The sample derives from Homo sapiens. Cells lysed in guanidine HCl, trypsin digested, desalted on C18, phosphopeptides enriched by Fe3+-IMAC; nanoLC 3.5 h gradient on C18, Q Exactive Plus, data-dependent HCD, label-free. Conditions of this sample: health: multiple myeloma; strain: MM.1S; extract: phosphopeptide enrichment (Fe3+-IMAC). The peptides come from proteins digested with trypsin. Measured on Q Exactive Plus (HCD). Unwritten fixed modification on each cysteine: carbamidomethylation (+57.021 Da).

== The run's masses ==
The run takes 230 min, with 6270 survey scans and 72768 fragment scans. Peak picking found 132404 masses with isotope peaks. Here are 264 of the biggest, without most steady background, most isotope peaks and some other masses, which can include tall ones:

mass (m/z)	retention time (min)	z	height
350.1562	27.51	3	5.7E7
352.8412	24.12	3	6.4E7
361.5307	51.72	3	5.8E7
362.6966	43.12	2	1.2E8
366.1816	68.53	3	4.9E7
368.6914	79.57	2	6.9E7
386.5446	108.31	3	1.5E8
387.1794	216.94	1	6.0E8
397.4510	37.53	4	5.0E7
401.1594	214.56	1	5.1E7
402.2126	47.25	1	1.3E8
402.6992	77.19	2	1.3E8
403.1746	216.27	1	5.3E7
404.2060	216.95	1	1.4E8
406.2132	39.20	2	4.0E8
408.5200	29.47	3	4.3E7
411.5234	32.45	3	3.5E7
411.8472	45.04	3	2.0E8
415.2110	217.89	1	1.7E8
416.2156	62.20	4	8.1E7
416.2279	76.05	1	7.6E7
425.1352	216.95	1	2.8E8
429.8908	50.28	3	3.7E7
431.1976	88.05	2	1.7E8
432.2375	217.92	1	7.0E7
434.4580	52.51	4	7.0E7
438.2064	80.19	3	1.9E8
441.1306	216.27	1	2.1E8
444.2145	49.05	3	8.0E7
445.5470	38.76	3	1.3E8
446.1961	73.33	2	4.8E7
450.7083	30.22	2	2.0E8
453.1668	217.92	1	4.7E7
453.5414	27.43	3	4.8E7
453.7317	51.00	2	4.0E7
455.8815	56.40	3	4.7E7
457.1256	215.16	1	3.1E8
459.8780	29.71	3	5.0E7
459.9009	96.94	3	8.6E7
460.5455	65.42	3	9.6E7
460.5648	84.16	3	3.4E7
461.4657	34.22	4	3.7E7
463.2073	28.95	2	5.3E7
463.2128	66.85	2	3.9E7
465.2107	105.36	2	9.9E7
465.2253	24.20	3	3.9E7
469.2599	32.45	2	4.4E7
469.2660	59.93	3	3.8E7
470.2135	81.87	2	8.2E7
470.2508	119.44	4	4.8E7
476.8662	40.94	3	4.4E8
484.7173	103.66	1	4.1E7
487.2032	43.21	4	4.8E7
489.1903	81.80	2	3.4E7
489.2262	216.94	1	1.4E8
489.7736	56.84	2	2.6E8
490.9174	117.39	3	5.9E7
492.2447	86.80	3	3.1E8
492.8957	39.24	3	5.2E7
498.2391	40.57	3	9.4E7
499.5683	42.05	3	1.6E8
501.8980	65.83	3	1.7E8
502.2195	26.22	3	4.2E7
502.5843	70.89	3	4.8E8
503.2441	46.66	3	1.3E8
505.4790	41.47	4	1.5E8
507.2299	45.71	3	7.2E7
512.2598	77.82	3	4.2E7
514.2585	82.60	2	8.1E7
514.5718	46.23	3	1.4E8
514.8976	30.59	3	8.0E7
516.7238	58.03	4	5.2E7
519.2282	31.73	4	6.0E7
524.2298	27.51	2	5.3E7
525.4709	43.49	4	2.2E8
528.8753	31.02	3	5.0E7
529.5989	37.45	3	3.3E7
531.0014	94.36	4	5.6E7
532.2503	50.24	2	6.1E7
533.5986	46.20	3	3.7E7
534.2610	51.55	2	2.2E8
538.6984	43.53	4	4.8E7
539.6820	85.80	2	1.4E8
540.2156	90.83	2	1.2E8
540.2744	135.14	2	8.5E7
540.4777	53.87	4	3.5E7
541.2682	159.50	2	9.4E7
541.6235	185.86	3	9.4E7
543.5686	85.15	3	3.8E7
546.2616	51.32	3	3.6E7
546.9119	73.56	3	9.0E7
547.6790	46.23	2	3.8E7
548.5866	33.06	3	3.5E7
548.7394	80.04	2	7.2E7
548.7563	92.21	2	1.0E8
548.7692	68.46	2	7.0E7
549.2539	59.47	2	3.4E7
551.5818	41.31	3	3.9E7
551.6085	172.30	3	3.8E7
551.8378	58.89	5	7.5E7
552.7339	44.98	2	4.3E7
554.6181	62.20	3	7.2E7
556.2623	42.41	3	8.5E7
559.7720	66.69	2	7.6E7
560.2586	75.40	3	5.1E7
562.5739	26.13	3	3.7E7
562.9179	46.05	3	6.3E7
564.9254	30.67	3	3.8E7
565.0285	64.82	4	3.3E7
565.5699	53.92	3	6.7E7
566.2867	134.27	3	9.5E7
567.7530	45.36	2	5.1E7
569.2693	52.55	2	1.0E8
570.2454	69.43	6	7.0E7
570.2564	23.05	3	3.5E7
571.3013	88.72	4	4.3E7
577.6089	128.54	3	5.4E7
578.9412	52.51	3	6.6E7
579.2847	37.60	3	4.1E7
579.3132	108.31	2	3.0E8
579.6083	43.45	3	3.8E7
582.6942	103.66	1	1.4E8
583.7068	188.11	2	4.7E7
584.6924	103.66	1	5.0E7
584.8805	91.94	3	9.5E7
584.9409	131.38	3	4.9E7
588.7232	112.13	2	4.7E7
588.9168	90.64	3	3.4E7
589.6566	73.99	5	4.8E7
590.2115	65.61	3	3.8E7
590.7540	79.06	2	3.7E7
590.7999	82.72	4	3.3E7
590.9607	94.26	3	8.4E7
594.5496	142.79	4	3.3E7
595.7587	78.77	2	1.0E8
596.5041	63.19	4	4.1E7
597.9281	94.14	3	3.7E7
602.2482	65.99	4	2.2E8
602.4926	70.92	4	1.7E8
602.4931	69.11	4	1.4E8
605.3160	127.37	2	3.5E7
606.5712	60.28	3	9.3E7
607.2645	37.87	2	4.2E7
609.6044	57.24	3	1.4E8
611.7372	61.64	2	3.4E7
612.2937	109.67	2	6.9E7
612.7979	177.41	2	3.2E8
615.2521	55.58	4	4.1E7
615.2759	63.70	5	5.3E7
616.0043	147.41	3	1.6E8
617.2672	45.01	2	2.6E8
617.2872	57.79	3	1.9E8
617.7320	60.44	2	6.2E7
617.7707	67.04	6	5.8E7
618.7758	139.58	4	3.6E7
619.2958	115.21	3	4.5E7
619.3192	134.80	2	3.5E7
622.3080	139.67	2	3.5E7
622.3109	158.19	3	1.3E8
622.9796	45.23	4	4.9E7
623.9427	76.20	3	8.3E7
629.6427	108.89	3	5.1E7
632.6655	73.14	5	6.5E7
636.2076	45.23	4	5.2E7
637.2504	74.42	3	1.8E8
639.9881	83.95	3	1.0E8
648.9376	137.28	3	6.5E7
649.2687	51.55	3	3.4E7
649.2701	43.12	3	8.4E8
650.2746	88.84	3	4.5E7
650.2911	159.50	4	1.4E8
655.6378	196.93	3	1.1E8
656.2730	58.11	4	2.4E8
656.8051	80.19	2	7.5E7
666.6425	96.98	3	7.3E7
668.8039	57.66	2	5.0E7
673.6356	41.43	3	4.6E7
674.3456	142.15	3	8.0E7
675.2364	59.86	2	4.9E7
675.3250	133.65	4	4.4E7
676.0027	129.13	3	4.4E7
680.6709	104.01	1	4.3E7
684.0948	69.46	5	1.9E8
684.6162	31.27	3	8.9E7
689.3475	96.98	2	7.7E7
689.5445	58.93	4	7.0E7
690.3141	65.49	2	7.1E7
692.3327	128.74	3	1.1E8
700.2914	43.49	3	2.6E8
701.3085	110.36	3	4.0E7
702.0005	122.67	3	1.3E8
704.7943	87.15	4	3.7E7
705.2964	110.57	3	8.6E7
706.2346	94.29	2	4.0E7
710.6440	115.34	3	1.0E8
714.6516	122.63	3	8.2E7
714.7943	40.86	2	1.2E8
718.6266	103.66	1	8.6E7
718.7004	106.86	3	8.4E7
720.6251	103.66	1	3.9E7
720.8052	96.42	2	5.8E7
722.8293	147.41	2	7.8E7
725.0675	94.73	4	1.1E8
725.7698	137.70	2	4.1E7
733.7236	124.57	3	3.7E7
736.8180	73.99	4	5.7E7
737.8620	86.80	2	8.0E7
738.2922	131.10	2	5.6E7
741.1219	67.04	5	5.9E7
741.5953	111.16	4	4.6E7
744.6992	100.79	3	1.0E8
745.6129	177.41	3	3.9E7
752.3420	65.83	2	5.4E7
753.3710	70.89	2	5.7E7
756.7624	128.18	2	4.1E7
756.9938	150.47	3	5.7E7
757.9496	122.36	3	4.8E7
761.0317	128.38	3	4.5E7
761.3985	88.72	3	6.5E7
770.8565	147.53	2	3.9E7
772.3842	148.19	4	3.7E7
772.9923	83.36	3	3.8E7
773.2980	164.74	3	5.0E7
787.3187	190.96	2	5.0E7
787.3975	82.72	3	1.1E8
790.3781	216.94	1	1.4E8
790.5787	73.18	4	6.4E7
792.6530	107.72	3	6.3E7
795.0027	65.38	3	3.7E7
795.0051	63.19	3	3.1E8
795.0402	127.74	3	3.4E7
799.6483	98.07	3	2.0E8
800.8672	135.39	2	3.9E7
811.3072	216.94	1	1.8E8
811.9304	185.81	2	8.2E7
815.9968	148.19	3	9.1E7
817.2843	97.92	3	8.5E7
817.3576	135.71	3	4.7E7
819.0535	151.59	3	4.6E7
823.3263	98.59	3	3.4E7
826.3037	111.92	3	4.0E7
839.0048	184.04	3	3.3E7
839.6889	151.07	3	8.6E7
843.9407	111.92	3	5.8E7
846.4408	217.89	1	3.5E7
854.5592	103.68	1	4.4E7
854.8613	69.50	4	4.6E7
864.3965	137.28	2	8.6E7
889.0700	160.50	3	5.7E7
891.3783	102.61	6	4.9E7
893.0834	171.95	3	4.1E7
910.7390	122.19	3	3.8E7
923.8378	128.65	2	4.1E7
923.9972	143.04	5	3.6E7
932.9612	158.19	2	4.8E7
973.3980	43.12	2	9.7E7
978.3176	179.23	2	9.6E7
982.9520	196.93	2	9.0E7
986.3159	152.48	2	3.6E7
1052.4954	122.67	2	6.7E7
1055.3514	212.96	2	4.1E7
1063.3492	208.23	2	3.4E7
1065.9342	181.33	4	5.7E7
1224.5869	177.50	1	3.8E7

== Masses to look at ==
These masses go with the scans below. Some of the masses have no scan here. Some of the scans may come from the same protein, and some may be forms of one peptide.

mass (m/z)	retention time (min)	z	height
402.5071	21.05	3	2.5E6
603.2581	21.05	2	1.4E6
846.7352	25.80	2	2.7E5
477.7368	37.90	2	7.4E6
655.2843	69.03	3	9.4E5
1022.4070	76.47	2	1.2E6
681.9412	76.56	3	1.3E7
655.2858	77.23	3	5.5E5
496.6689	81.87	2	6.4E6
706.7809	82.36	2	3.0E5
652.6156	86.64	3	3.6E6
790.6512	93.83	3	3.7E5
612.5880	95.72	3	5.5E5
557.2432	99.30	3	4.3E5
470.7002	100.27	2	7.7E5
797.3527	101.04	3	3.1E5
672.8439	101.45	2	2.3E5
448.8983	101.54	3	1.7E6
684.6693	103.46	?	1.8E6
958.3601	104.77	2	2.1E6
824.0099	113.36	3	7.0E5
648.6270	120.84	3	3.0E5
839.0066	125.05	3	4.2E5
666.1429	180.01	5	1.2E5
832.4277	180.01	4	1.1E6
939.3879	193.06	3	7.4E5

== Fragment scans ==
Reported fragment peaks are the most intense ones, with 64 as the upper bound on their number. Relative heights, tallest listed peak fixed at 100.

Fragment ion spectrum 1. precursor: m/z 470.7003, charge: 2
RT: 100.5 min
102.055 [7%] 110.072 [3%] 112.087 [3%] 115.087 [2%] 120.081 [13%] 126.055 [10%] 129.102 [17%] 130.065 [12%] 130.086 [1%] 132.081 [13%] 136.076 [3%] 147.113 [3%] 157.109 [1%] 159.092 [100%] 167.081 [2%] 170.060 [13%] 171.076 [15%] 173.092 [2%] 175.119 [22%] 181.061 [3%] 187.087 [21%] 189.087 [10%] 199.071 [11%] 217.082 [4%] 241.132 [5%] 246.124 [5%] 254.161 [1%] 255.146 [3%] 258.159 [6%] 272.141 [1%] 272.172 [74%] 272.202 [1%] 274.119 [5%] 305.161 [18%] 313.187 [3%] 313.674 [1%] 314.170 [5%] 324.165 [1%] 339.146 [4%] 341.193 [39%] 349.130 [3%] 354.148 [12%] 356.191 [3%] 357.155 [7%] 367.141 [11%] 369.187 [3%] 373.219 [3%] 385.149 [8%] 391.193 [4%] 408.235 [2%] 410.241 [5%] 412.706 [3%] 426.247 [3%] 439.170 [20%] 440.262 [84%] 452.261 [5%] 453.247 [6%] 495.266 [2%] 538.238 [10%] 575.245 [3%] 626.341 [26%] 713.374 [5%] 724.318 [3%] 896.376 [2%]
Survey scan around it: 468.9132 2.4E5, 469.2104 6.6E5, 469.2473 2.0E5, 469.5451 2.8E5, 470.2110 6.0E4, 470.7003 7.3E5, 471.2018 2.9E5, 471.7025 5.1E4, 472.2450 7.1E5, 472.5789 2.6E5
Matched peaks:
175.119: y1
272.172: y2
439.170: y3
538.238: y4
724.318: y5
217.082: b2
157.109: y1-H2O
254.161: y2-H2O
255.146: y2-NH3
341.193: y3-H3PO4
440.262: y4-H3PO4
626.341: y5-H3PO4
313.674: y5-H3PO4++
354.148: y5-NH3++
713.374: y6-H3PO4
199.071: b2-H2O
385.149: b3-H2O
102.055: a1
189.087: a2
246.124: int SW-CO
274.119: int SW
112.087: imm R-NH3
159.092: imm W
Sequences that fit: {"ESWVS(ph)PR": 0.99}

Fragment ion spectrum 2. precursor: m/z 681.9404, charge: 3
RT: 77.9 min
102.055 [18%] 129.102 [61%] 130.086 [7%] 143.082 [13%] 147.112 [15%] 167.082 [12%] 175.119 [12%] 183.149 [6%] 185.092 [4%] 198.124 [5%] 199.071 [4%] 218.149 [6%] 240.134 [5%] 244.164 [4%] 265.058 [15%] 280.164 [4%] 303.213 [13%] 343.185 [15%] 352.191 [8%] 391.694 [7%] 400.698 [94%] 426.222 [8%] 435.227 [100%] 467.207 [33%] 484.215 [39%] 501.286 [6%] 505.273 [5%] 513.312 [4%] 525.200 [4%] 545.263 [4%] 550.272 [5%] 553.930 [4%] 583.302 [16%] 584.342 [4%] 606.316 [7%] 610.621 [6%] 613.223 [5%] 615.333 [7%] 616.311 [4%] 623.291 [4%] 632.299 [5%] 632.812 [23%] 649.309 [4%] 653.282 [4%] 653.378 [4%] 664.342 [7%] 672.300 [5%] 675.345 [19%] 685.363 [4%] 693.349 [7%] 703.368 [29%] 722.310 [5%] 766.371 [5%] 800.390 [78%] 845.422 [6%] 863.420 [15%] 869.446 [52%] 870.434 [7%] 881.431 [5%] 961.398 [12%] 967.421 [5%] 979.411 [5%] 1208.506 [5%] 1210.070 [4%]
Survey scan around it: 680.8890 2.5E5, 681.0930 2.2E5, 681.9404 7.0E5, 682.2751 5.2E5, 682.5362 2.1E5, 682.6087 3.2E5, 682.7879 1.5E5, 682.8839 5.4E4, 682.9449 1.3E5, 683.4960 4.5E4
Matched peaks:
147.112: y1
303.213: y2
505.273: y4
606.316: y5
703.368: y6
352.191: y6++
967.421: y8
484.215: y8++
613.223: b5
129.102: y1-H2O
130.086: y1-NH3
685.363: y6-H2O
343.185: y6-H2O++
869.446: y8-H3PO4
435.227: y8-H3PO4++
979.411: b9-H3PO4
102.055: imm E
Sequences that fit: {"TSS(ph)KESS(ph)PIPS(ph)PTSDRK": 0.25, "TS(ph)SKESS(ph)PIPS(ph)PTSDRK": 0.25, "T(ph)SSKESS(ph)PIPS(ph)PTSDRK": 0.10, "TSSKES(ph)S(ph)PIPS(ph)PTSDRK": 0.10, "something else": 0.30}
The site of the modification is ambiguous.

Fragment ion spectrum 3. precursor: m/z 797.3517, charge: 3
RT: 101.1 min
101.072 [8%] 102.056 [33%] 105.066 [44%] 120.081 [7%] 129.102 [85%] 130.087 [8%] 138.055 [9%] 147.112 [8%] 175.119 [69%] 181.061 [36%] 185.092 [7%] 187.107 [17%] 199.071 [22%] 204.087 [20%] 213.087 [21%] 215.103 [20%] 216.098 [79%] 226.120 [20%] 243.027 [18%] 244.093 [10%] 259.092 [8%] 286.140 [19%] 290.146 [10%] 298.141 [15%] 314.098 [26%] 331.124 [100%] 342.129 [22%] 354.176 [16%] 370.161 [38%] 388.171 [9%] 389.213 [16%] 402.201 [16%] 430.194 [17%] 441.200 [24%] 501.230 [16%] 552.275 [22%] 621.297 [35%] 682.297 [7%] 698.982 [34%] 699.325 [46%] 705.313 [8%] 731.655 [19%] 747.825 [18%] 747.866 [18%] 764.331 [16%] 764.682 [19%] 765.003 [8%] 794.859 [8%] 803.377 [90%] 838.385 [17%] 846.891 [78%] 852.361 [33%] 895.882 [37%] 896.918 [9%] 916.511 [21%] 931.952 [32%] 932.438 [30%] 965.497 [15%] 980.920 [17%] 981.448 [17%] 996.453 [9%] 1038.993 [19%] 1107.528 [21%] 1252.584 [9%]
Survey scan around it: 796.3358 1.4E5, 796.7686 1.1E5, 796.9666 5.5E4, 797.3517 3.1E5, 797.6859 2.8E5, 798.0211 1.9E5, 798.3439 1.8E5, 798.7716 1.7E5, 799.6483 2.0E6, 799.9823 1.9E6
Matched peaks:
175.119: y1
290.146: y2
389.213: y3
552.275: y4
852.361: y13++
895.882: y14++
980.920: y16++
216.098: b2
331.124: b3
430.194: b4
501.230: b5
621.297: y5-H3PO4
996.453: y8-H3PO4
1252.584: y10-H3PO4
803.377: y13-H3PO4++
846.891: y14-H3PO4++
931.952: y16-H3PO4++
1038.993: y18-H3PO4++
199.071: b2-NH3
314.098: b3-NH3
764.682: precursor-H3PO4+++
185.092: int SP
187.107: int VS
215.103: int DV
226.120: int PQ
244.093: int QD
286.140: int DVA
354.176: int PQQ
101.072: imm Q
Sequences that fit: {"SQDVAVSPQQQQCSKS(ph)YVDR": 0.85, "SQDVAVSPQQQQCS(ph)KSYVDR": 0.15}
The site of the modification is ambiguous.

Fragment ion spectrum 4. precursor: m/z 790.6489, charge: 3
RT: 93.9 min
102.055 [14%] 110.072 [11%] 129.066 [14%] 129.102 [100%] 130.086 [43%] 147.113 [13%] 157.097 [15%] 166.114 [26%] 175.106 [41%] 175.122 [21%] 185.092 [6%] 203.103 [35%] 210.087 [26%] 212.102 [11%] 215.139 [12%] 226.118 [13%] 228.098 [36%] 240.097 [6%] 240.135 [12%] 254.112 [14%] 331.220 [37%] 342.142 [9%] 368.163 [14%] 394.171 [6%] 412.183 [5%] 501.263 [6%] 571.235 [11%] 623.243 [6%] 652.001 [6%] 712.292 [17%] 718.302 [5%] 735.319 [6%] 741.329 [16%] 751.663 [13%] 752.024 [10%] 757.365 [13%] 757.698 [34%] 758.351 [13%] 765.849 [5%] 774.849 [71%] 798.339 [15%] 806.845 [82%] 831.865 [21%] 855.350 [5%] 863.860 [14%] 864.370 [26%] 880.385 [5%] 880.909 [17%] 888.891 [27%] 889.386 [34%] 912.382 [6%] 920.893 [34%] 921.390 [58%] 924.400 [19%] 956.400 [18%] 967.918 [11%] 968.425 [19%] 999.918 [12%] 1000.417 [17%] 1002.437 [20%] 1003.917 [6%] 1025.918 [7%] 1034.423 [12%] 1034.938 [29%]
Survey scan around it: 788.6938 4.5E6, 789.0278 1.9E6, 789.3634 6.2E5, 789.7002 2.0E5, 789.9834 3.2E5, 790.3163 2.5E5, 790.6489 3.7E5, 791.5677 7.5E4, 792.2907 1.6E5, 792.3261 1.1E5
Matched peaks:
175.122: y1
331.220: y2
166.114: y2++
735.319: y5
368.163: y5++
571.235: y8++
806.845: y12++
863.860: y13++
920.893: y14++
956.400: y15++
999.918: y16++
203.103: b2
718.302: y5-NH3
774.849: y12-CH4SO++
798.339: y12-NH3++
831.865: y13-CH4SO++
855.350: y13-NH3++
888.891: y14-CH4SO++
912.382: y14-NH3++
967.918: y16-CH4SO++
1034.423: y17-H3PO4++
185.092: b2-H2O
175.106: a2
102.055: imm E
889.386: y14-CH4SO++ M+1
921.390: y14++ M+1
968.425: y16-CH4SO++ M+1
1000.417: y16++ M+1
Sequences that fit: {"TTS(ph)SANNPNLM(ox)YQDECDRR isolated at M+2": 0.75, "TTSS(ph)ANNPNLM(ox)YQDECDRR isolated at M+2": 0.10}
The site of the modification is ambiguous.

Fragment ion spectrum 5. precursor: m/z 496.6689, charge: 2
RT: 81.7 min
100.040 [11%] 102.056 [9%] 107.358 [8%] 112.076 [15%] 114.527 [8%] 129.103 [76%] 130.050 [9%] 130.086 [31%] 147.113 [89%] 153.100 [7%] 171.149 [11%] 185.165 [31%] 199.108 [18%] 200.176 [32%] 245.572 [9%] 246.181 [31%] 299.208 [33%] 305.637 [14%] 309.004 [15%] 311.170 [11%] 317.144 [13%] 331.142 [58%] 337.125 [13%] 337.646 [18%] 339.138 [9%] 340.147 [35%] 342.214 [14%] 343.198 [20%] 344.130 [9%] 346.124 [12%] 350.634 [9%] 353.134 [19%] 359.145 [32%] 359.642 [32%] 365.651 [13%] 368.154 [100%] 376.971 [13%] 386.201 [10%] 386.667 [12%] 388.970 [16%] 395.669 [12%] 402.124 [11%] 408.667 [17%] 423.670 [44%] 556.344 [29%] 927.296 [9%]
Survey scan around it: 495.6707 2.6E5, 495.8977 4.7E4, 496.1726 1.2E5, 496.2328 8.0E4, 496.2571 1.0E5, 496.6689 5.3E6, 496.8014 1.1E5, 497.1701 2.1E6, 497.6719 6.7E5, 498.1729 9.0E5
Matched peaks: -
Sequences that fit: unknown

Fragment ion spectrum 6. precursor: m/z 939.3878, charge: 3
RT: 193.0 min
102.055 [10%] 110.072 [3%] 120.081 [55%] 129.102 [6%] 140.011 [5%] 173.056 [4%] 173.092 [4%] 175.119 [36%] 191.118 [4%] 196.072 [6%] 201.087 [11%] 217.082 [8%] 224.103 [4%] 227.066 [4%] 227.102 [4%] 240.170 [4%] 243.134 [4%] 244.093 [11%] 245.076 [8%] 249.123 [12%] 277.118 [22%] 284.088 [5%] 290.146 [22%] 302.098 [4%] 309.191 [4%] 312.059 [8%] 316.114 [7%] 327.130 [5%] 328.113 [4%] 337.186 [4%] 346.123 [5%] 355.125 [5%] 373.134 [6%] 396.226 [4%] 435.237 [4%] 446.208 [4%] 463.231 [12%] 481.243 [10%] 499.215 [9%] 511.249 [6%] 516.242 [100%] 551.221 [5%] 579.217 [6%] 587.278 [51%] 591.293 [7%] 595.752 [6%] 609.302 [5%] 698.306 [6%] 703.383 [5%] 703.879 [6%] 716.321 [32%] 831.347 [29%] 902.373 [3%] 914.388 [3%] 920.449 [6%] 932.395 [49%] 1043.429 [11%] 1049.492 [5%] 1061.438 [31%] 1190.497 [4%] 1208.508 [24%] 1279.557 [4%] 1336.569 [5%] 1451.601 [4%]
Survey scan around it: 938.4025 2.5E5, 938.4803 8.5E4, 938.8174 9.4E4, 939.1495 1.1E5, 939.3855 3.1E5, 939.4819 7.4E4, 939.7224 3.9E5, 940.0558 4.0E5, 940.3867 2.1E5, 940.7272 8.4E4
Matched peaks:
175.119: y1
290.146: y2
516.242: y4
587.278: y5
716.321: y6
831.347: y7
932.395: y8
1061.438: y9
1208.508: y10
1336.569: y12
1451.601: y13
312.059: b3
579.217: b6
499.215: y4-NH3
698.306: y6-H2O
914.388: y8-H2O
1043.429: y9-H2O
1190.497: y10-H2O
595.752: y10-H2O++
481.243: b6-H3PO4
609.302: b7-H3PO4
551.221: a6
173.056: int DG
173.092: int EA-CO
201.087: int EA
217.082: int DT
227.066: int ED-H2O
227.102: int PE
243.134: int LE
244.093: int QD
245.076: int ED
249.123: int FE-CO
277.118: int FE
284.088: int EDG-H2O
302.098: int EDG
316.114: int AED
328.113: int ETD-H2O
346.123: int ETD
373.134: int AEDG
396.226: int PGIQ
511.249: int PGIQD
102.055: imm E
120.081: imm F
Sequences that fit: {"GSS(ph)PGIQDTLEAEDGAFETDEAPEDR": 0.80, "GS(ph)SPGIQDTLEAEDGAFETDEAPEDR": 0.20}
The site of the modification is ambiguous.

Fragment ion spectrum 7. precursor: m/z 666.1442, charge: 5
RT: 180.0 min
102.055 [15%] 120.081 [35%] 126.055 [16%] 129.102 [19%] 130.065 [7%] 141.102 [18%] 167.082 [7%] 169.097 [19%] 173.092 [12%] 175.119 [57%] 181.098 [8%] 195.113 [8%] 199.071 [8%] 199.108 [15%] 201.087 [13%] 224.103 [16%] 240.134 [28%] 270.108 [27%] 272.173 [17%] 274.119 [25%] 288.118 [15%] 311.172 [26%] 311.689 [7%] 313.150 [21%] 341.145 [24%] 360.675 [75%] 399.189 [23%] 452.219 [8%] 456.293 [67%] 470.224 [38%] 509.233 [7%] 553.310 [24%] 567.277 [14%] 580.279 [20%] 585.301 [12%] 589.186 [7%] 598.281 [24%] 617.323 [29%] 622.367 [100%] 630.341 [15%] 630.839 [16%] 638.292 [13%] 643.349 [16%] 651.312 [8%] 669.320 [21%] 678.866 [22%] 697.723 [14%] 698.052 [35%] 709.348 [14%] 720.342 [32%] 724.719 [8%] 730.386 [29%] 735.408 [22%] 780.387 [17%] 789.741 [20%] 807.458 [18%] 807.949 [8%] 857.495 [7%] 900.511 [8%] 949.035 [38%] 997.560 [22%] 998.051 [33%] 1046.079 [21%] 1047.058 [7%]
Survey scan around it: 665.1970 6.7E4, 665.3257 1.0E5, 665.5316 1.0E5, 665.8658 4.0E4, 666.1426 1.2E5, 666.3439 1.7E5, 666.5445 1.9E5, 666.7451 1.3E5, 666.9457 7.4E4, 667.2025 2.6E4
Matched peaks:
175.119: y1
456.293: y4
720.342: y6
360.675: y6++
730.386: y20+++
288.118: b3
598.281: b7
669.320: b8
622.367: y6-H3PO4
311.689: y6-H3PO4++
807.458: y15-H3PO4++
900.511: y17-H3PO4++
949.035: y18-H3PO4++
997.560: y19-H3PO4++
1046.079: y20-H3PO4++
199.071: b2-H2O
270.108: b3-H2O
341.145: b4-H2O
509.233: b6-H2O
651.312: b8-H2O
102.055: a1
141.102: int AP-CO
169.097: int AP
173.092: int TA
181.098: int PT-H2O
195.113: int PP
199.108: int PT
201.087: int AE
240.134: int AAP
311.172: int AAPA
399.189: int PTAE
470.224: int PTAEA
567.277: int PTAEAP
Sequences that fit: {"ESAAPAAAPTAEAPPPSVVTRPEPQALPS(ph)PAIR": 0.90}

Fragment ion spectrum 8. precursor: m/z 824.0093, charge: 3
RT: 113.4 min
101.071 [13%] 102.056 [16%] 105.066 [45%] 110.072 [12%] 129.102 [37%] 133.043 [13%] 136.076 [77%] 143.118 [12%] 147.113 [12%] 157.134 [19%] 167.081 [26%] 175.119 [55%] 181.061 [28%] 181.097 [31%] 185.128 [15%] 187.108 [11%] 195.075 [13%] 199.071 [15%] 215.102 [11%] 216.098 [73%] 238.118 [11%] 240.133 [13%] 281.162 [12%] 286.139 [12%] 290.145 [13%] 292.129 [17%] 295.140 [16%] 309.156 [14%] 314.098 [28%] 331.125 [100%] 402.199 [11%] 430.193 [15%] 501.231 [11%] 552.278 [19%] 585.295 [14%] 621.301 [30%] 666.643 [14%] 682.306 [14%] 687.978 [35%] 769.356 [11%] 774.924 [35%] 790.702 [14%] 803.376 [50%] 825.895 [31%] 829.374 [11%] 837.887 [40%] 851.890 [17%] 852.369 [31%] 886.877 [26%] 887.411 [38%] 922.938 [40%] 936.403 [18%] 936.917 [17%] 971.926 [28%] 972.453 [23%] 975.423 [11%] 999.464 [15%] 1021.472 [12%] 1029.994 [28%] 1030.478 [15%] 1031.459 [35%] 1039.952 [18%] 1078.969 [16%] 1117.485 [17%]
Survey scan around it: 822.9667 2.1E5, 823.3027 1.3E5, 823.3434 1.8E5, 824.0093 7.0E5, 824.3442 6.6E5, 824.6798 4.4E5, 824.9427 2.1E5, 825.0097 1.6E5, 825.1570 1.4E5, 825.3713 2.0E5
Against scan 3, the neutral mass is about 79.97 Da heavier. Shared peaks include scan 3's b2, b3, b4, b5, y1, y2, y4 and y13++.
Matched peaks:
175.119: y1
290.145: y2
552.278: y4
852.369: y13++
216.098: b2
331.125: b3
430.193: b4
501.231: b5
621.301: y5-H3PO4
803.376: y13-H3PO4++
886.877: y14-H3PO4++
936.403: y15-H3PO4++
971.926: y16-H3PO4++
1078.969: y18-H3PO4++
199.071: b2-NH3
314.098: b3-NH3
402.199: a4
187.108: int DV-CO
215.102: int DV
286.139: int DVA
101.071: imm Q
133.043: imm C(cam)
136.076: imm Y
Sequences that fit: {"SQDVAVS(ph)PQQQQCSKS(ph)YVDR": 0.80, "SQDVAVS(ph)PQQQQCS(ph)KSYVDR": 0.15}
The site of the modification is ambiguous.

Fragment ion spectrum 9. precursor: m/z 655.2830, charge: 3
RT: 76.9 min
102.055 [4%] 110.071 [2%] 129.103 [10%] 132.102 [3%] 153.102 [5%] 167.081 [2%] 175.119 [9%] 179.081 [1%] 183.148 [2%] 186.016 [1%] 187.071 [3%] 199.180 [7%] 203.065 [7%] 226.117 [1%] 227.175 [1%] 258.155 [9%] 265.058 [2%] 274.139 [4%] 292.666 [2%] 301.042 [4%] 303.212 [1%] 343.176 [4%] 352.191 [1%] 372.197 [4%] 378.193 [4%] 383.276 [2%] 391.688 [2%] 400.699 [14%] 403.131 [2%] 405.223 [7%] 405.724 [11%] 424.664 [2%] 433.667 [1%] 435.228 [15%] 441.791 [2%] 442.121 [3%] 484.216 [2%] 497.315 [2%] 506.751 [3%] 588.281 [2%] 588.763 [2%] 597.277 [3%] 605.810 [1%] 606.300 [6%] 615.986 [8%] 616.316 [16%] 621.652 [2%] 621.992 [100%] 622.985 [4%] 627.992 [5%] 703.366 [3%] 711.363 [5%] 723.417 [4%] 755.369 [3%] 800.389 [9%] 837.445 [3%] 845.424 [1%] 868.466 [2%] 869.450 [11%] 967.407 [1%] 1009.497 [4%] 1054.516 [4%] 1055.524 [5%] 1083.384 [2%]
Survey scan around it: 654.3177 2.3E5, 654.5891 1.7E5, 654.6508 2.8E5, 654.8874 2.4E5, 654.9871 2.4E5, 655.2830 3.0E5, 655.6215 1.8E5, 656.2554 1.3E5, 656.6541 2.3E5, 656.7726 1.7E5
Matched peaks:
303.212: y2
703.366: y6
352.191: y6++
967.407: y8
484.216: y8++
129.103: y1-H2O
869.450: y8-H3PO4
435.228: y8-H3PO4++
433.667: b8-H2O++
102.055: imm E
Sequences that fit: {"TSSKESS(ph)PIPS(ph)PTSDRK": 0.20, "TS(ph)SKESSPIPS(ph)PTSDRK": 0.10, "TSS(ph)KESSPIPS(ph)PTSDRK": 0.10, "TSSKES(ph)SPIPS(ph)PTSDRK": 0.05, "something else": 0.55}
The site of the modification is ambiguous.

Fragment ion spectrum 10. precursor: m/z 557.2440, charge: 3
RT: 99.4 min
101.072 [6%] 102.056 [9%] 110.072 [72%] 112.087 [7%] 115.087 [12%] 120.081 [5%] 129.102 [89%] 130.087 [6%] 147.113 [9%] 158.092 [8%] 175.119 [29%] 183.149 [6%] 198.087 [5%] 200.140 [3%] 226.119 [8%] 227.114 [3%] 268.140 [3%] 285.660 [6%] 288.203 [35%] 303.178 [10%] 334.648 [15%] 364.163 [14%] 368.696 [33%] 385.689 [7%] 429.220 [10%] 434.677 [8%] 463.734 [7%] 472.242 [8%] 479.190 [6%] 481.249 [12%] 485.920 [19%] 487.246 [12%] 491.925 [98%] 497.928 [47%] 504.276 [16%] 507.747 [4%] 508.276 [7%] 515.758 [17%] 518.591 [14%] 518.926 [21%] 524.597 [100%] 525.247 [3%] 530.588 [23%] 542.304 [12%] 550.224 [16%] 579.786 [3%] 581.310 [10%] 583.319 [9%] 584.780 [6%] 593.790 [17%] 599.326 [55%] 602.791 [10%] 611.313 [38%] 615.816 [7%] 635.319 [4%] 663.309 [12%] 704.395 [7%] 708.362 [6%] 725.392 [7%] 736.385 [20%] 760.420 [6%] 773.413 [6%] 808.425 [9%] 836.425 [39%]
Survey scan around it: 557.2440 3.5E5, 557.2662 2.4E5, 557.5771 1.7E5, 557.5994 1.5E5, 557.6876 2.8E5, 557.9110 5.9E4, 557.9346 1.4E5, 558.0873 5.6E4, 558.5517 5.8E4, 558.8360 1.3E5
Matched peaks:
175.119: y1
288.203: y2
504.276: y4
704.395: y6
334.648: b5++
158.092: y1-NH3
773.413: y7-H3PO4
581.310: y10-H3PO4++
227.114: b2-NH3
285.660: b5-H3PO4++
434.677: b7-H3PO4++
102.056: imm E
112.087: imm R-NH3
Sequences that fit: {"SRS(ph)TRMS(ph)TVSELR": 0.55, "S(ph)RSTRMS(ph)TVSELR": 0.30, "SRST(ph)RMS(ph)TVSELR": 0.05}
The site of the modification is ambiguous.

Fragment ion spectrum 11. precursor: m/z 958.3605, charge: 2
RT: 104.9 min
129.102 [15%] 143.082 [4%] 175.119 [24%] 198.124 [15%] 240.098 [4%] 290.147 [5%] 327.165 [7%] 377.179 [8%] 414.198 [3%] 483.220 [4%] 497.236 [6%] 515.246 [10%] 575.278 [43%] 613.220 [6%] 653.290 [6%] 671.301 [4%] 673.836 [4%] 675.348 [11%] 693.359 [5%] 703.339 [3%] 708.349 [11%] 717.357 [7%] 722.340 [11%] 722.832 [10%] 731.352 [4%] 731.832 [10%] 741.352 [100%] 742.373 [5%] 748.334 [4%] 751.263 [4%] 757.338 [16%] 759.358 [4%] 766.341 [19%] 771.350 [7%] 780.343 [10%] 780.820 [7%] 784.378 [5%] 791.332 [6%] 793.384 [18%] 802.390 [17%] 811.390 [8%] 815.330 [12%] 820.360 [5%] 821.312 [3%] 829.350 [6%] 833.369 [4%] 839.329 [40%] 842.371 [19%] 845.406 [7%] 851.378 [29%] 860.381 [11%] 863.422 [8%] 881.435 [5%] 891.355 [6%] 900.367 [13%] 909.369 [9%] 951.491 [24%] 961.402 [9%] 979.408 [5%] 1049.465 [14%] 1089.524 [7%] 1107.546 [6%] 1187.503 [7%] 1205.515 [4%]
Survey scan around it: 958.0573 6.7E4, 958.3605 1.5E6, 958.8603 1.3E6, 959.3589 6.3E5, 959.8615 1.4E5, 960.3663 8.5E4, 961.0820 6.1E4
Matched peaks:
175.119: y1
290.147: y2
377.179: y3
575.278: y5
839.329: y7
1049.465: y9
780.820: y13++
613.220: b5
741.352: y7-H3PO4
821.312: y7-H2O
951.491: y9-H3PO4
1205.515: y11-H3PO4
731.832: y13-H3PO4++
815.330: y14-H3PO4++
515.246: b5-H3PO4
979.408: b9-H3PO4
909.369: precursor-H3PO4++
Sequences that fit: {"TSS(ph)KESS(ph)PIPS(ph)PTSDR": 0.50, "TSS(ph)KES(ph)SPIPS(ph)PTSDR": 0.40, "something else": 0.10}
The site of the modification is ambiguous.

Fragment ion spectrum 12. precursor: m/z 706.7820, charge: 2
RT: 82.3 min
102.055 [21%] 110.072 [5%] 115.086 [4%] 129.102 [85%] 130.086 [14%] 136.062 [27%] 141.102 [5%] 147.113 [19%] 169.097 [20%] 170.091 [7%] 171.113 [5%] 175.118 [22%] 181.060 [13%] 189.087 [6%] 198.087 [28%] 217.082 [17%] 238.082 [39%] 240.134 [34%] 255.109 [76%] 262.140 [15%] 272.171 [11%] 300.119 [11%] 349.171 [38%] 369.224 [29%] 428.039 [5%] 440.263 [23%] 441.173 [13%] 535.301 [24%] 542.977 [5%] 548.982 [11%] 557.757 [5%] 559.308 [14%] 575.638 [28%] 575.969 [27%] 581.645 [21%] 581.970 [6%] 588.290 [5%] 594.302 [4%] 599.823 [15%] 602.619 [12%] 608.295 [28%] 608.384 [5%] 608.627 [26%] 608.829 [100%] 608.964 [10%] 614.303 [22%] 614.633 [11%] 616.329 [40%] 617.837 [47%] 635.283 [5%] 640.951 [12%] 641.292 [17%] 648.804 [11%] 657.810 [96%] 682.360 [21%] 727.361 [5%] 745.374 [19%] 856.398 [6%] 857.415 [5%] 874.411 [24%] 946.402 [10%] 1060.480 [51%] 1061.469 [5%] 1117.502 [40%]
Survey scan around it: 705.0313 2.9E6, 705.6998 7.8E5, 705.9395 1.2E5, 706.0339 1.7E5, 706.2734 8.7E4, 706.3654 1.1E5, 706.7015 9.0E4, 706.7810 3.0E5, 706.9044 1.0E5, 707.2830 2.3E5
Matched peaks:
147.113: y1
262.140: y2
349.171: y3
559.308: y5
616.329: y6
745.374: y7
874.411: y8
1060.480: y10
1117.502: y11
129.102: y1-H2O
130.086: y1-NH3
727.361: y7-H2O
856.398: y8-H2O
198.087: b2-H3PO4
255.109: b3-H3PO4
441.173: b5-H3PO4
102.055: imm E
Sequences that fit: {"S(ph)QGGEEEGPLSDK": 0.99}

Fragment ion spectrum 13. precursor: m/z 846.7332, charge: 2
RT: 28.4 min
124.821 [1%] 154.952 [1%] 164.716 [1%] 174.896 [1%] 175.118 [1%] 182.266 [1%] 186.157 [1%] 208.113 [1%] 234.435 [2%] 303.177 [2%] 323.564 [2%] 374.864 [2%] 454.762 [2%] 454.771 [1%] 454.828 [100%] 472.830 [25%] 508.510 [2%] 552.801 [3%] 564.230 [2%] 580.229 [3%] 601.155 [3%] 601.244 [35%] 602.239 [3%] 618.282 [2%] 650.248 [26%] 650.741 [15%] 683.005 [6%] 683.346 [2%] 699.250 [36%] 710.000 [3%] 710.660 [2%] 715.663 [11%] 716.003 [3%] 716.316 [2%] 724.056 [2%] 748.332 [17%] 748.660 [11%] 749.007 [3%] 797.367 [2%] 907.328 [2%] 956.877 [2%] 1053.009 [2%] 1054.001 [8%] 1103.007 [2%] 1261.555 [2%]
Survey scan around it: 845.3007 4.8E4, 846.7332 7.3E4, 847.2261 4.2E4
Matched peaks: -
Sequences that fit: none found

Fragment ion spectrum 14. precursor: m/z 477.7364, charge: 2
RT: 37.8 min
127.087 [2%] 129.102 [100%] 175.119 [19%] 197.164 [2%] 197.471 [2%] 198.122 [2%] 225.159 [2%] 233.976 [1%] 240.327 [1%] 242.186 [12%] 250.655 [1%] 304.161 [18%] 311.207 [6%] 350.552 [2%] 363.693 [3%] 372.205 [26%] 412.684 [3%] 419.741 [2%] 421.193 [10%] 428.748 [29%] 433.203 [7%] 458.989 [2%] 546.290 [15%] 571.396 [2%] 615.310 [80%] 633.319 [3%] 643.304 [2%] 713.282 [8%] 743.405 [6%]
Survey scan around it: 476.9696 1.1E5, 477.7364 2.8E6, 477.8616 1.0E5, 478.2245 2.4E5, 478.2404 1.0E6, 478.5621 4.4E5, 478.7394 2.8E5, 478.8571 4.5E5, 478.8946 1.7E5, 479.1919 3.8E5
Matched peaks:
175.119: y1
304.161: y2
433.203: y3
546.290: y4
713.282: y5
421.193: y6++
242.186: b2
615.310: y5-H3PO4
743.405: y6-H3PO4
372.205: y6-H3PO4++
412.684: y6-NH3++
225.159: b2-NH3
311.207: b3-H3PO4
428.748: precursor-H3PO4++
Sequences that fit: {"LKS(ph)IEER": 0.90, "LKS(ph)LEER": 0.05}
These differ only by I and L, which have the same mass.

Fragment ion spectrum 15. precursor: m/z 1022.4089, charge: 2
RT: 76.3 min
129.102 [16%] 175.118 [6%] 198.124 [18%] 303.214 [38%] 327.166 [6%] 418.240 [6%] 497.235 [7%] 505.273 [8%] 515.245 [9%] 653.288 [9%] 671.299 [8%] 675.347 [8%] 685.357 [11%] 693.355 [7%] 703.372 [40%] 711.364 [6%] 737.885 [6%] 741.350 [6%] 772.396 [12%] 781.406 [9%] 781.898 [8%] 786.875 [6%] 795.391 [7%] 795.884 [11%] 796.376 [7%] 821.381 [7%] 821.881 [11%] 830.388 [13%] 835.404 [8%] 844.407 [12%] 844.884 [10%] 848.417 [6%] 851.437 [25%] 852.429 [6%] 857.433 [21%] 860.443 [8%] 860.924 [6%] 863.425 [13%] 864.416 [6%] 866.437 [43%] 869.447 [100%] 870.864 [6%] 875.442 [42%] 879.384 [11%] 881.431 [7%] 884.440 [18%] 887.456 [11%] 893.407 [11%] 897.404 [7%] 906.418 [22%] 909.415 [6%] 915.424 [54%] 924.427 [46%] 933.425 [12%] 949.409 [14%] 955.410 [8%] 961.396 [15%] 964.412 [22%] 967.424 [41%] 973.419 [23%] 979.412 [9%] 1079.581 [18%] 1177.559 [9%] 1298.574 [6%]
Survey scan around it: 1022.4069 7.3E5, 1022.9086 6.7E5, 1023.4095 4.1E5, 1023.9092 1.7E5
Matched peaks:
303.214: y2
418.240: y3
505.273: y4
703.372: y6
967.424: y8
1177.559: y10
129.102: y1-H2O
685.357: y6-H2O
772.396: y7-H3PO4
869.447: y8-H3PO4
949.409: y8-H2O
1079.581: y10-H3PO4
795.884: y14-H3PO4++
879.384: y15-H3PO4++
515.245: b5-H3PO4
979.412: b9-H3PO4
973.419: precursor-H3PO4++
Sequences that fit: {"TSS(ph)KES(ph)SPIPS(ph)PTSDRK": 0.30, "TSS(ph)KESS(ph)PIPS(ph)PTSDRK": 0.25, "T(ph)SSKES(ph)SPIPS(ph)PTSDRK": 0.15, "T(ph)SSKESS(ph)PIPS(ph)PTSDRK": 0.10, "something else": 0.20}
The site of the modification is ambiguous.

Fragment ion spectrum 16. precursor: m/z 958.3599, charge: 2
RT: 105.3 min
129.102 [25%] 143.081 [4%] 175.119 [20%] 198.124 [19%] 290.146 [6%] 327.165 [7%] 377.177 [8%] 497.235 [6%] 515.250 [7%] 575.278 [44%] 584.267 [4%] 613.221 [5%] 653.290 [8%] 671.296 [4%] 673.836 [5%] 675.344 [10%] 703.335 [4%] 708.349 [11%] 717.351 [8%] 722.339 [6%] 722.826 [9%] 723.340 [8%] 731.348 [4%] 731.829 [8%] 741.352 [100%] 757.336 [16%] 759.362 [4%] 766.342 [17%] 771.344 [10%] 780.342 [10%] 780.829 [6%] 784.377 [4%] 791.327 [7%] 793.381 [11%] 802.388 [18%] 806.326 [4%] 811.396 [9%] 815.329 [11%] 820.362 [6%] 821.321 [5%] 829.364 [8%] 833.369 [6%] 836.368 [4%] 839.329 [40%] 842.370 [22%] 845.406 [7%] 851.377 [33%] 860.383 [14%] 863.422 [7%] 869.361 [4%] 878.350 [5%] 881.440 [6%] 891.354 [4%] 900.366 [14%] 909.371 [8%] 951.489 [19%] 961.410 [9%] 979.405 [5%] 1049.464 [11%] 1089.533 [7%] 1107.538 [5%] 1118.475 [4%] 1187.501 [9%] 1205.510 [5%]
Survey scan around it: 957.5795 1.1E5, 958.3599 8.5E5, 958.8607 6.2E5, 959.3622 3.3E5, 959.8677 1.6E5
Matched peaks:
175.119: y1
290.146: y2
377.177: y3
575.278: y5
839.329: y7
1049.464: y9
780.829: y13++
613.221: b5
741.352: y7-H3PO4
821.321: y7-H2O
951.489: y9-H3PO4
1118.475: y10-H3PO4
1205.510: y11-H3PO4
731.829: y13-H3PO4++
815.329: y14-H3PO4++
515.250: b5-H3PO4
979.405: b9-H3PO4
909.371: precursor-H3PO4++
Sequences that fit: {"TSS(ph)KESS(ph)PIPS(ph)PTSDR": 0.60, "TSS(ph)KES(ph)SPIPS(ph)PTSDR": 0.25, "T(ph)SSKESS(ph)PIPS(ph)PTSDR": 0.05}
The site of the modification is ambiguous.

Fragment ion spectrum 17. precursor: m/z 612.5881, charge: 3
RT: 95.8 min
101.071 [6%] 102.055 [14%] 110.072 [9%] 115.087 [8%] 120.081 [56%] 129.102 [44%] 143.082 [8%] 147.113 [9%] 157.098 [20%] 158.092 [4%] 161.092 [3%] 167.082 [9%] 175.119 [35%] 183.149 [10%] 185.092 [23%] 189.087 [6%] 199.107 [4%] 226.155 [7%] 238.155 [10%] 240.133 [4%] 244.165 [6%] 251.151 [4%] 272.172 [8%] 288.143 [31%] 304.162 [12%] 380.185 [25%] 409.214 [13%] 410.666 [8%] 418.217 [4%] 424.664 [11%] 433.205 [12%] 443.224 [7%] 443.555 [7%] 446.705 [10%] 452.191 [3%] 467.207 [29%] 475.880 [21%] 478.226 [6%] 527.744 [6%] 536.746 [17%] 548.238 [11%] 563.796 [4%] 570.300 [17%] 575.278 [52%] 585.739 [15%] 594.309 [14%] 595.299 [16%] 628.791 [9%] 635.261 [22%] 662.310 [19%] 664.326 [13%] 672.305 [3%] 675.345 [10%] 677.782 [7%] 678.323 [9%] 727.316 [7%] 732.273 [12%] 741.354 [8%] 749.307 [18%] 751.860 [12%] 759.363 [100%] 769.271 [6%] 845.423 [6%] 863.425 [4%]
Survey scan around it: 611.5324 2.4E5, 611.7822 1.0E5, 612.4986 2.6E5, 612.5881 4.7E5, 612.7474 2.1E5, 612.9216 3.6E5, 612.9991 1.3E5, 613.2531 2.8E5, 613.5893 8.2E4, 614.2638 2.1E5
Matched peaks:
175.119: y1
478.226: y4
575.278: y5
288.143: y5++
662.310: y6
759.363: y7
380.185: y7++
189.087: b2
158.092: y1-NH3
741.354: y7-H2O
769.271: b7-H3PO4
161.092: a2
102.055: imm E
Sequences that fit: {"TSSKES(ph)S(ph)PIPSPTSDR": 0.45, "TSS(ph)KESS(ph)PIPSPTSDR": 0.30, "TSS(ph)KES(ph)SPIPSPTSDR": 0.05, "something else": 0.20}
The site of the modification is ambiguous.

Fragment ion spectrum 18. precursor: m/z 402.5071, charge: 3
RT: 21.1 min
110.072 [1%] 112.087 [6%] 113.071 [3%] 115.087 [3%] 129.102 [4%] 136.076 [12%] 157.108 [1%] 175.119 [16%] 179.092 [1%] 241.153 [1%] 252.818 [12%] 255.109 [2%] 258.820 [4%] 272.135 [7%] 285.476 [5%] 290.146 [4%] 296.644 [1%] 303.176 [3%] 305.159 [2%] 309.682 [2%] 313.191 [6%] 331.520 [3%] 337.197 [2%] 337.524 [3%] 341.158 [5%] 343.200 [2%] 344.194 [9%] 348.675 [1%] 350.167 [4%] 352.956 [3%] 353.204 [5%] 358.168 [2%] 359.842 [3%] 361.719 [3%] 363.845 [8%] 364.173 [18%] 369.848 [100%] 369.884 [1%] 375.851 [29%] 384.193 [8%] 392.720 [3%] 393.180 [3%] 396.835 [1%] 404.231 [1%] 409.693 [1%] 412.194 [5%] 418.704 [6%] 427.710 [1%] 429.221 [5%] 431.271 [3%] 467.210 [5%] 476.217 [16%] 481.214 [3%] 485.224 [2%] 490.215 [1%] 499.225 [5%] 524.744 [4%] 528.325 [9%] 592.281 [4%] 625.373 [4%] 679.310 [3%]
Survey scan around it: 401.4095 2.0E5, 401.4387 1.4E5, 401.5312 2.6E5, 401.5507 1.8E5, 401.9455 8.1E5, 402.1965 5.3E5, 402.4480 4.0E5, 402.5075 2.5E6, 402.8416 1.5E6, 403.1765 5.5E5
Matched peaks:
175.119: y1
290.146: y2
305.159: y4++
348.675: y5++
384.193: y6++
272.135: b2
157.108: y1-H2O
429.221: y3-NH3
592.281: y4-NH3
296.644: y4-NH3++
679.310: y5-NH3
418.704: y7-H3PO4++
476.217: y8-H3PO4++
255.109: b2-NH3
341.158: b3-H3PO4
412.194: b4-H3PO4
499.225: b5-H3PO4
467.210: b8-H3PO4++
369.848: precursor-H3PO4+++
396.835: precursor-NH3+++
112.087: imm R-NH3
136.076: imm Y
Sequences that fit: {"RDS(ph)ASYRDR": 0.99}

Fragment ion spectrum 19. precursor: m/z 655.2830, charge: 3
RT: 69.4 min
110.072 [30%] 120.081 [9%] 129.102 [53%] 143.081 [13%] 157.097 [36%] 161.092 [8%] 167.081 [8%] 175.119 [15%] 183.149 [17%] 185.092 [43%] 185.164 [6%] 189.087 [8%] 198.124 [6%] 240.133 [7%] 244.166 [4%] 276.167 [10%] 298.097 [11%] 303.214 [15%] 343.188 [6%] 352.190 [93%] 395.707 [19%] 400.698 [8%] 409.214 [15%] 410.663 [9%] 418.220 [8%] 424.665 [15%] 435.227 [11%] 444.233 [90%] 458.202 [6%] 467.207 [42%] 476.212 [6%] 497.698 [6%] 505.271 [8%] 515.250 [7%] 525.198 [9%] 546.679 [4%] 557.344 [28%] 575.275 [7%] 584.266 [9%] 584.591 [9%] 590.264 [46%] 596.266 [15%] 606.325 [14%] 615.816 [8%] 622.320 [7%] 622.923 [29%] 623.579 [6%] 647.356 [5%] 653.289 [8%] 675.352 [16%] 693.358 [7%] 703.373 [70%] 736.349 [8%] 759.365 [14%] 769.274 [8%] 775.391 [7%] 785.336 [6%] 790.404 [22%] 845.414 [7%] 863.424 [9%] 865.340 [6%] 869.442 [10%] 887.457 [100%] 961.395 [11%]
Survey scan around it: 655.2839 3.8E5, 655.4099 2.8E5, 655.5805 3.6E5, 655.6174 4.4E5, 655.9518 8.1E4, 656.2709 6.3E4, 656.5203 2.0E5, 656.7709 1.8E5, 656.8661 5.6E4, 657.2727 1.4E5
Matched peaks:
303.214: y2
505.271: y4
606.325: y5
703.373: y6
352.190: y6++
790.404: y7
395.707: y7++
887.457: y8
444.233: y8++
189.087: b2
129.102: y1-H2O
343.188: y6-H2O++
869.442: y8-H2O
435.227: y8-H2O++
515.250: b5-H3PO4
769.274: b7-H3PO4
161.092: a2
157.097: int PS-CO
167.081: int PS-H2O
185.092: int PS
Sequences that fit: {"TSS(ph)KESS(ph)PIPSPTSDRK": 0.40, "TSSKES(ph)S(ph)PIPSPTSDRK": 0.30, "TSS(ph)KES(ph)SPIPSPTSDRK": 0.10, "T(ph)SSKESS(ph)PIPSPTSDRK": 0.05}
The site of the modification is ambiguous.

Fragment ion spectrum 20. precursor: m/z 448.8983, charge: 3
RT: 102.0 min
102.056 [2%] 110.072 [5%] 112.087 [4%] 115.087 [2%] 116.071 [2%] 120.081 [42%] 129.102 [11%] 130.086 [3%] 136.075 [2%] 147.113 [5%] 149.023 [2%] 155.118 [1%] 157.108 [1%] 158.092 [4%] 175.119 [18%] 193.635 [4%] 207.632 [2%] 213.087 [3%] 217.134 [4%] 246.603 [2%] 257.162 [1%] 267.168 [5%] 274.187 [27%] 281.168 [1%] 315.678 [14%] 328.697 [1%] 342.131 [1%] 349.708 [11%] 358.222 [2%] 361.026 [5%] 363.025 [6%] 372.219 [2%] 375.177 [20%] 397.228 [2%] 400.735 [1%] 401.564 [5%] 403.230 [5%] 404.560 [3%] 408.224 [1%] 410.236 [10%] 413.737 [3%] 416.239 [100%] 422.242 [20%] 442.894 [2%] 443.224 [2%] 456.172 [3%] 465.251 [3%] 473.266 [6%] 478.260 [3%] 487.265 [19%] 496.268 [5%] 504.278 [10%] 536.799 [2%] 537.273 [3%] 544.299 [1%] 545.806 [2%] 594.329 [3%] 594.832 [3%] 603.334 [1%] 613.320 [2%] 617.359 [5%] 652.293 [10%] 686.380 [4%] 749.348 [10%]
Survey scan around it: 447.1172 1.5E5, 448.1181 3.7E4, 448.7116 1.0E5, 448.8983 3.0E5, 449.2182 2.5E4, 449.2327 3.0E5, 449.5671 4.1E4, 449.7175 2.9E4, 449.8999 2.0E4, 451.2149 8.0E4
Matched peaks:
175.119: y1
274.187: y2
403.230: y3
504.278: y4
617.359: y5
157.108: b2++
207.632: b3++
281.168: b4++
158.092: y1-NH3
257.162: y2-NH3
686.380: y6-H3PO4
545.806: y9-H3PO4++
397.228: b3-NH3
544.299: b4-NH3
315.678: b5-H3PO4++
372.219: b6-H3PO4++
487.265: b8-H3PO4++
536.799: b9-H3PO4++
416.239: precursor-H3PO4+++
442.894: precursor-H2O+++
443.224: precursor-NH3+++
102.056: imm E
112.087: imm R-NH3
120.081: imm F
Sequences that fit: {"RRTFS(ph)LTEVR": 0.99}

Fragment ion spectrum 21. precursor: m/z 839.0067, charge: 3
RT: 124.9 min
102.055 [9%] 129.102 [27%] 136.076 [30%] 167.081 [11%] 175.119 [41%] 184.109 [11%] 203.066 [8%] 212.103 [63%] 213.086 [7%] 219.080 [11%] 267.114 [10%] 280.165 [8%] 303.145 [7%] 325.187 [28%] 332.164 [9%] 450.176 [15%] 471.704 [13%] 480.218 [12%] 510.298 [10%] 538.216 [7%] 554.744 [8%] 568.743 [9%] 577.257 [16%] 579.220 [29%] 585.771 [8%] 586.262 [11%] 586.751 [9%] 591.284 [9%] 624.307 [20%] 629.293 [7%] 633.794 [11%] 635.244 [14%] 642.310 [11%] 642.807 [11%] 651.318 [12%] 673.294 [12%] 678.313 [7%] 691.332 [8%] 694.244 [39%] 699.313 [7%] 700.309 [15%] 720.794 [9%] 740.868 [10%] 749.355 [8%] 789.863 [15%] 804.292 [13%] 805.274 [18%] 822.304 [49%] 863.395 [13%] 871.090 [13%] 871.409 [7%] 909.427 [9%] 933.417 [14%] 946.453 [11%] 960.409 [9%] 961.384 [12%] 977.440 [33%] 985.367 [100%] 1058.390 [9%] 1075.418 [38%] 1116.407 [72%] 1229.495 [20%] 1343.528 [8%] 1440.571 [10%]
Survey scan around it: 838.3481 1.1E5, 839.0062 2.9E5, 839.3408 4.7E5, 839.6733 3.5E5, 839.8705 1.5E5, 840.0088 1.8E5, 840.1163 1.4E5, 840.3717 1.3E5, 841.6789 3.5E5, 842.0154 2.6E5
Matched peaks:
175.119: y1
450.176: y3
579.220: y4
694.244: y5
822.304: y6
985.367: y7
1116.407: y8
1229.495: y9
1343.528: y10
1440.571: y11
720.794: y11++
961.384: b8
1075.418: b9
538.216: b9++
700.309: b12++
804.292: y6-H2O
805.274: y6-NH3
303.145: b2-NH3
591.284: b5-H3PO4
678.313: b6-H3PO4
749.355: b7-H3PO4
863.395: b8-H3PO4
977.440: b9-H3PO4
1058.390: b9-NH3
635.244: b11-NH3++
651.318: b12-H3PO4++
184.109: int NP-CO
212.103: int NP
325.187: int PNL
102.055: imm E
136.076: imm Y
Sequences that fit: {"YRTTS(ph)SANNPNLMYQDECDR": 0.35, "YRTTSS(ph)ANNPNLMYQDECDR": 0.30, "YRTT(ph)SSANNPNLMYQDECDR": 0.15, "YRT(ph)TSSANNPNLMYQDECDR": 0.15}
The site of the modification is ambiguous.

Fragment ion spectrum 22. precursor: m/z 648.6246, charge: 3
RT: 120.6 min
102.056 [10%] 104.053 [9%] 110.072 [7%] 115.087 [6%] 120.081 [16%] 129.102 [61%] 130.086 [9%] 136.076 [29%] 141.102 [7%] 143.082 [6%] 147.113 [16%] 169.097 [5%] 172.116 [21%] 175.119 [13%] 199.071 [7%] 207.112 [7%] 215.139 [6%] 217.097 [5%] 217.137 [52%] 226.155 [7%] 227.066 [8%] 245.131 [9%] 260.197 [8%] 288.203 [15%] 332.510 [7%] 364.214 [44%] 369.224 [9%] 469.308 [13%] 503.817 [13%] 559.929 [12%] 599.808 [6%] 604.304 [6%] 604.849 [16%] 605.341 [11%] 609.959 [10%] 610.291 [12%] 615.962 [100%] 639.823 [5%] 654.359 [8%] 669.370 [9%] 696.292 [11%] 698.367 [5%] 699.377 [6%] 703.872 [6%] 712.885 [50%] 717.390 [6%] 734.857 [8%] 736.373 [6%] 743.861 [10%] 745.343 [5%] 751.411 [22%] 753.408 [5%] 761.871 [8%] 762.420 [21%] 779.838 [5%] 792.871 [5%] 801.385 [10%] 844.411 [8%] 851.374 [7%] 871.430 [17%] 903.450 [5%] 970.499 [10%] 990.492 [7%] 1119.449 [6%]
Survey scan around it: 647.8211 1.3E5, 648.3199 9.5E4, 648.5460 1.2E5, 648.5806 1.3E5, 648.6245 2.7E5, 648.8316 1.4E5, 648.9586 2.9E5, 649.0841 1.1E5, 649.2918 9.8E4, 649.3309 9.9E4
Matched peaks:
175.119: y1
369.224: y3
654.359: y6
751.411: y7
245.131: b2
801.385: y15-H3PO4++
217.137: a2
615.962: precursor-H3PO4+++
104.053: imm M
110.072: imm H
Sequences that fit: {"MITNSLNHDS(ph)PPSTPPR": 0.80, "something else": 0.20}

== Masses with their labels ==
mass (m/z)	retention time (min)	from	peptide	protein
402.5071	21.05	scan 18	RDS(ph)ASYRDR	DDX17
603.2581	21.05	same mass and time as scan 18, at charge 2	RDS(ph)ASYRDR	DDX17
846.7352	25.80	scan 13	not assigned	-
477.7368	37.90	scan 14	LKS(ph)IEER	TRIM24 (or a close relative)
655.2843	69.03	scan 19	TSS(ph)KESS(ph)PIPSPTSDRK (site uncertain)	SPTBN1
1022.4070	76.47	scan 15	TSS(ph)KES(ph)SPIPS(ph)PTSDRK (only a guess)	SPTBN1, if the peptide is right
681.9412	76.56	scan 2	TSS(ph)KESS(ph)PIPS(ph)PTSDRK (only a guess)	SPTBN1, if the peptide is right
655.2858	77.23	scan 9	TSSKESS(ph)PIPS(ph)PTSDRK (only a guess)	SPTBN1, if the peptide is right
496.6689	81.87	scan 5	not assigned	-
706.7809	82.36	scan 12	S(ph)QGGEEEGPLSDK	MAF1
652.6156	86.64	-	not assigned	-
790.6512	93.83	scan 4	TTS(ph)SANNPNLM(ox)YQDECDRR isolated at M+2 (site uncertain)	DDX17
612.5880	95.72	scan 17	TSSKES(ph)S(ph)PIPSPTSDR (site uncertain)	SPTBN1
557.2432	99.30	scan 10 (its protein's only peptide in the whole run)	SRS(ph)TRMS(ph)TVSELR (site uncertain)	KIF2C (rests on one peptide)
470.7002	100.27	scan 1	ESWVS(ph)PR	ZZZ3
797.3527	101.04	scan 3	SQDVAVSPQQQQCSKS(ph)YVDR (site uncertain)	EDC3
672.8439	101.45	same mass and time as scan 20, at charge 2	RRTFS(ph)LTEVR	KIF4A
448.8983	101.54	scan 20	RRTFS(ph)LTEVR	KIF4A
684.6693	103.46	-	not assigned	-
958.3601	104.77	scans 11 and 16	TSS(ph)KESS(ph)PIPS(ph)PTSDR (site uncertain)	SPTBN1
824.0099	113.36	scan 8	SQDVAVS(ph)PQQQQCSKS(ph)YVDR (site uncertain)	EDC3
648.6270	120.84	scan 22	MITNSLNHDS(ph)PPSTPPR (uncertain)	C19orf47, if the peptide is right
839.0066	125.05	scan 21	YRTTS(ph)SANNPNLMYQDECDR (site uncertain)	DDX17
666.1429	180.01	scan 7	ESAAPAAAPTAEAPPPSVVTRPEPQALPS(ph)PAIR	DDX17
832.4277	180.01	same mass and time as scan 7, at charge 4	ESAAPAAAPTAEAPPPSVVTRPEPQALPS(ph)PAIR	DDX17
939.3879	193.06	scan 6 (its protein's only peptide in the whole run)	GSS(ph)PGIQDTLEAEDGAFETDEAPEDR (site uncertain)	WDR3 (rests on one peptide)

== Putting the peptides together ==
- Scans 4, 7, 18 and 21: 4 peptides of Probable ATP-dependent RNA helicase DDX17 (DDX17, Q92841). These scans cover residues 36-68, 567-587 and 597-605 of its 729 residues.
- Scans 11, 16, 17 and 19: 2 peptides of Spectrin beta chain, non-erythrocytic 1 (SPTBN1, Q01082). These scans cover residues 2159-2175 of its 2364 residues. Scans 2, 9 and 15 may belong here too.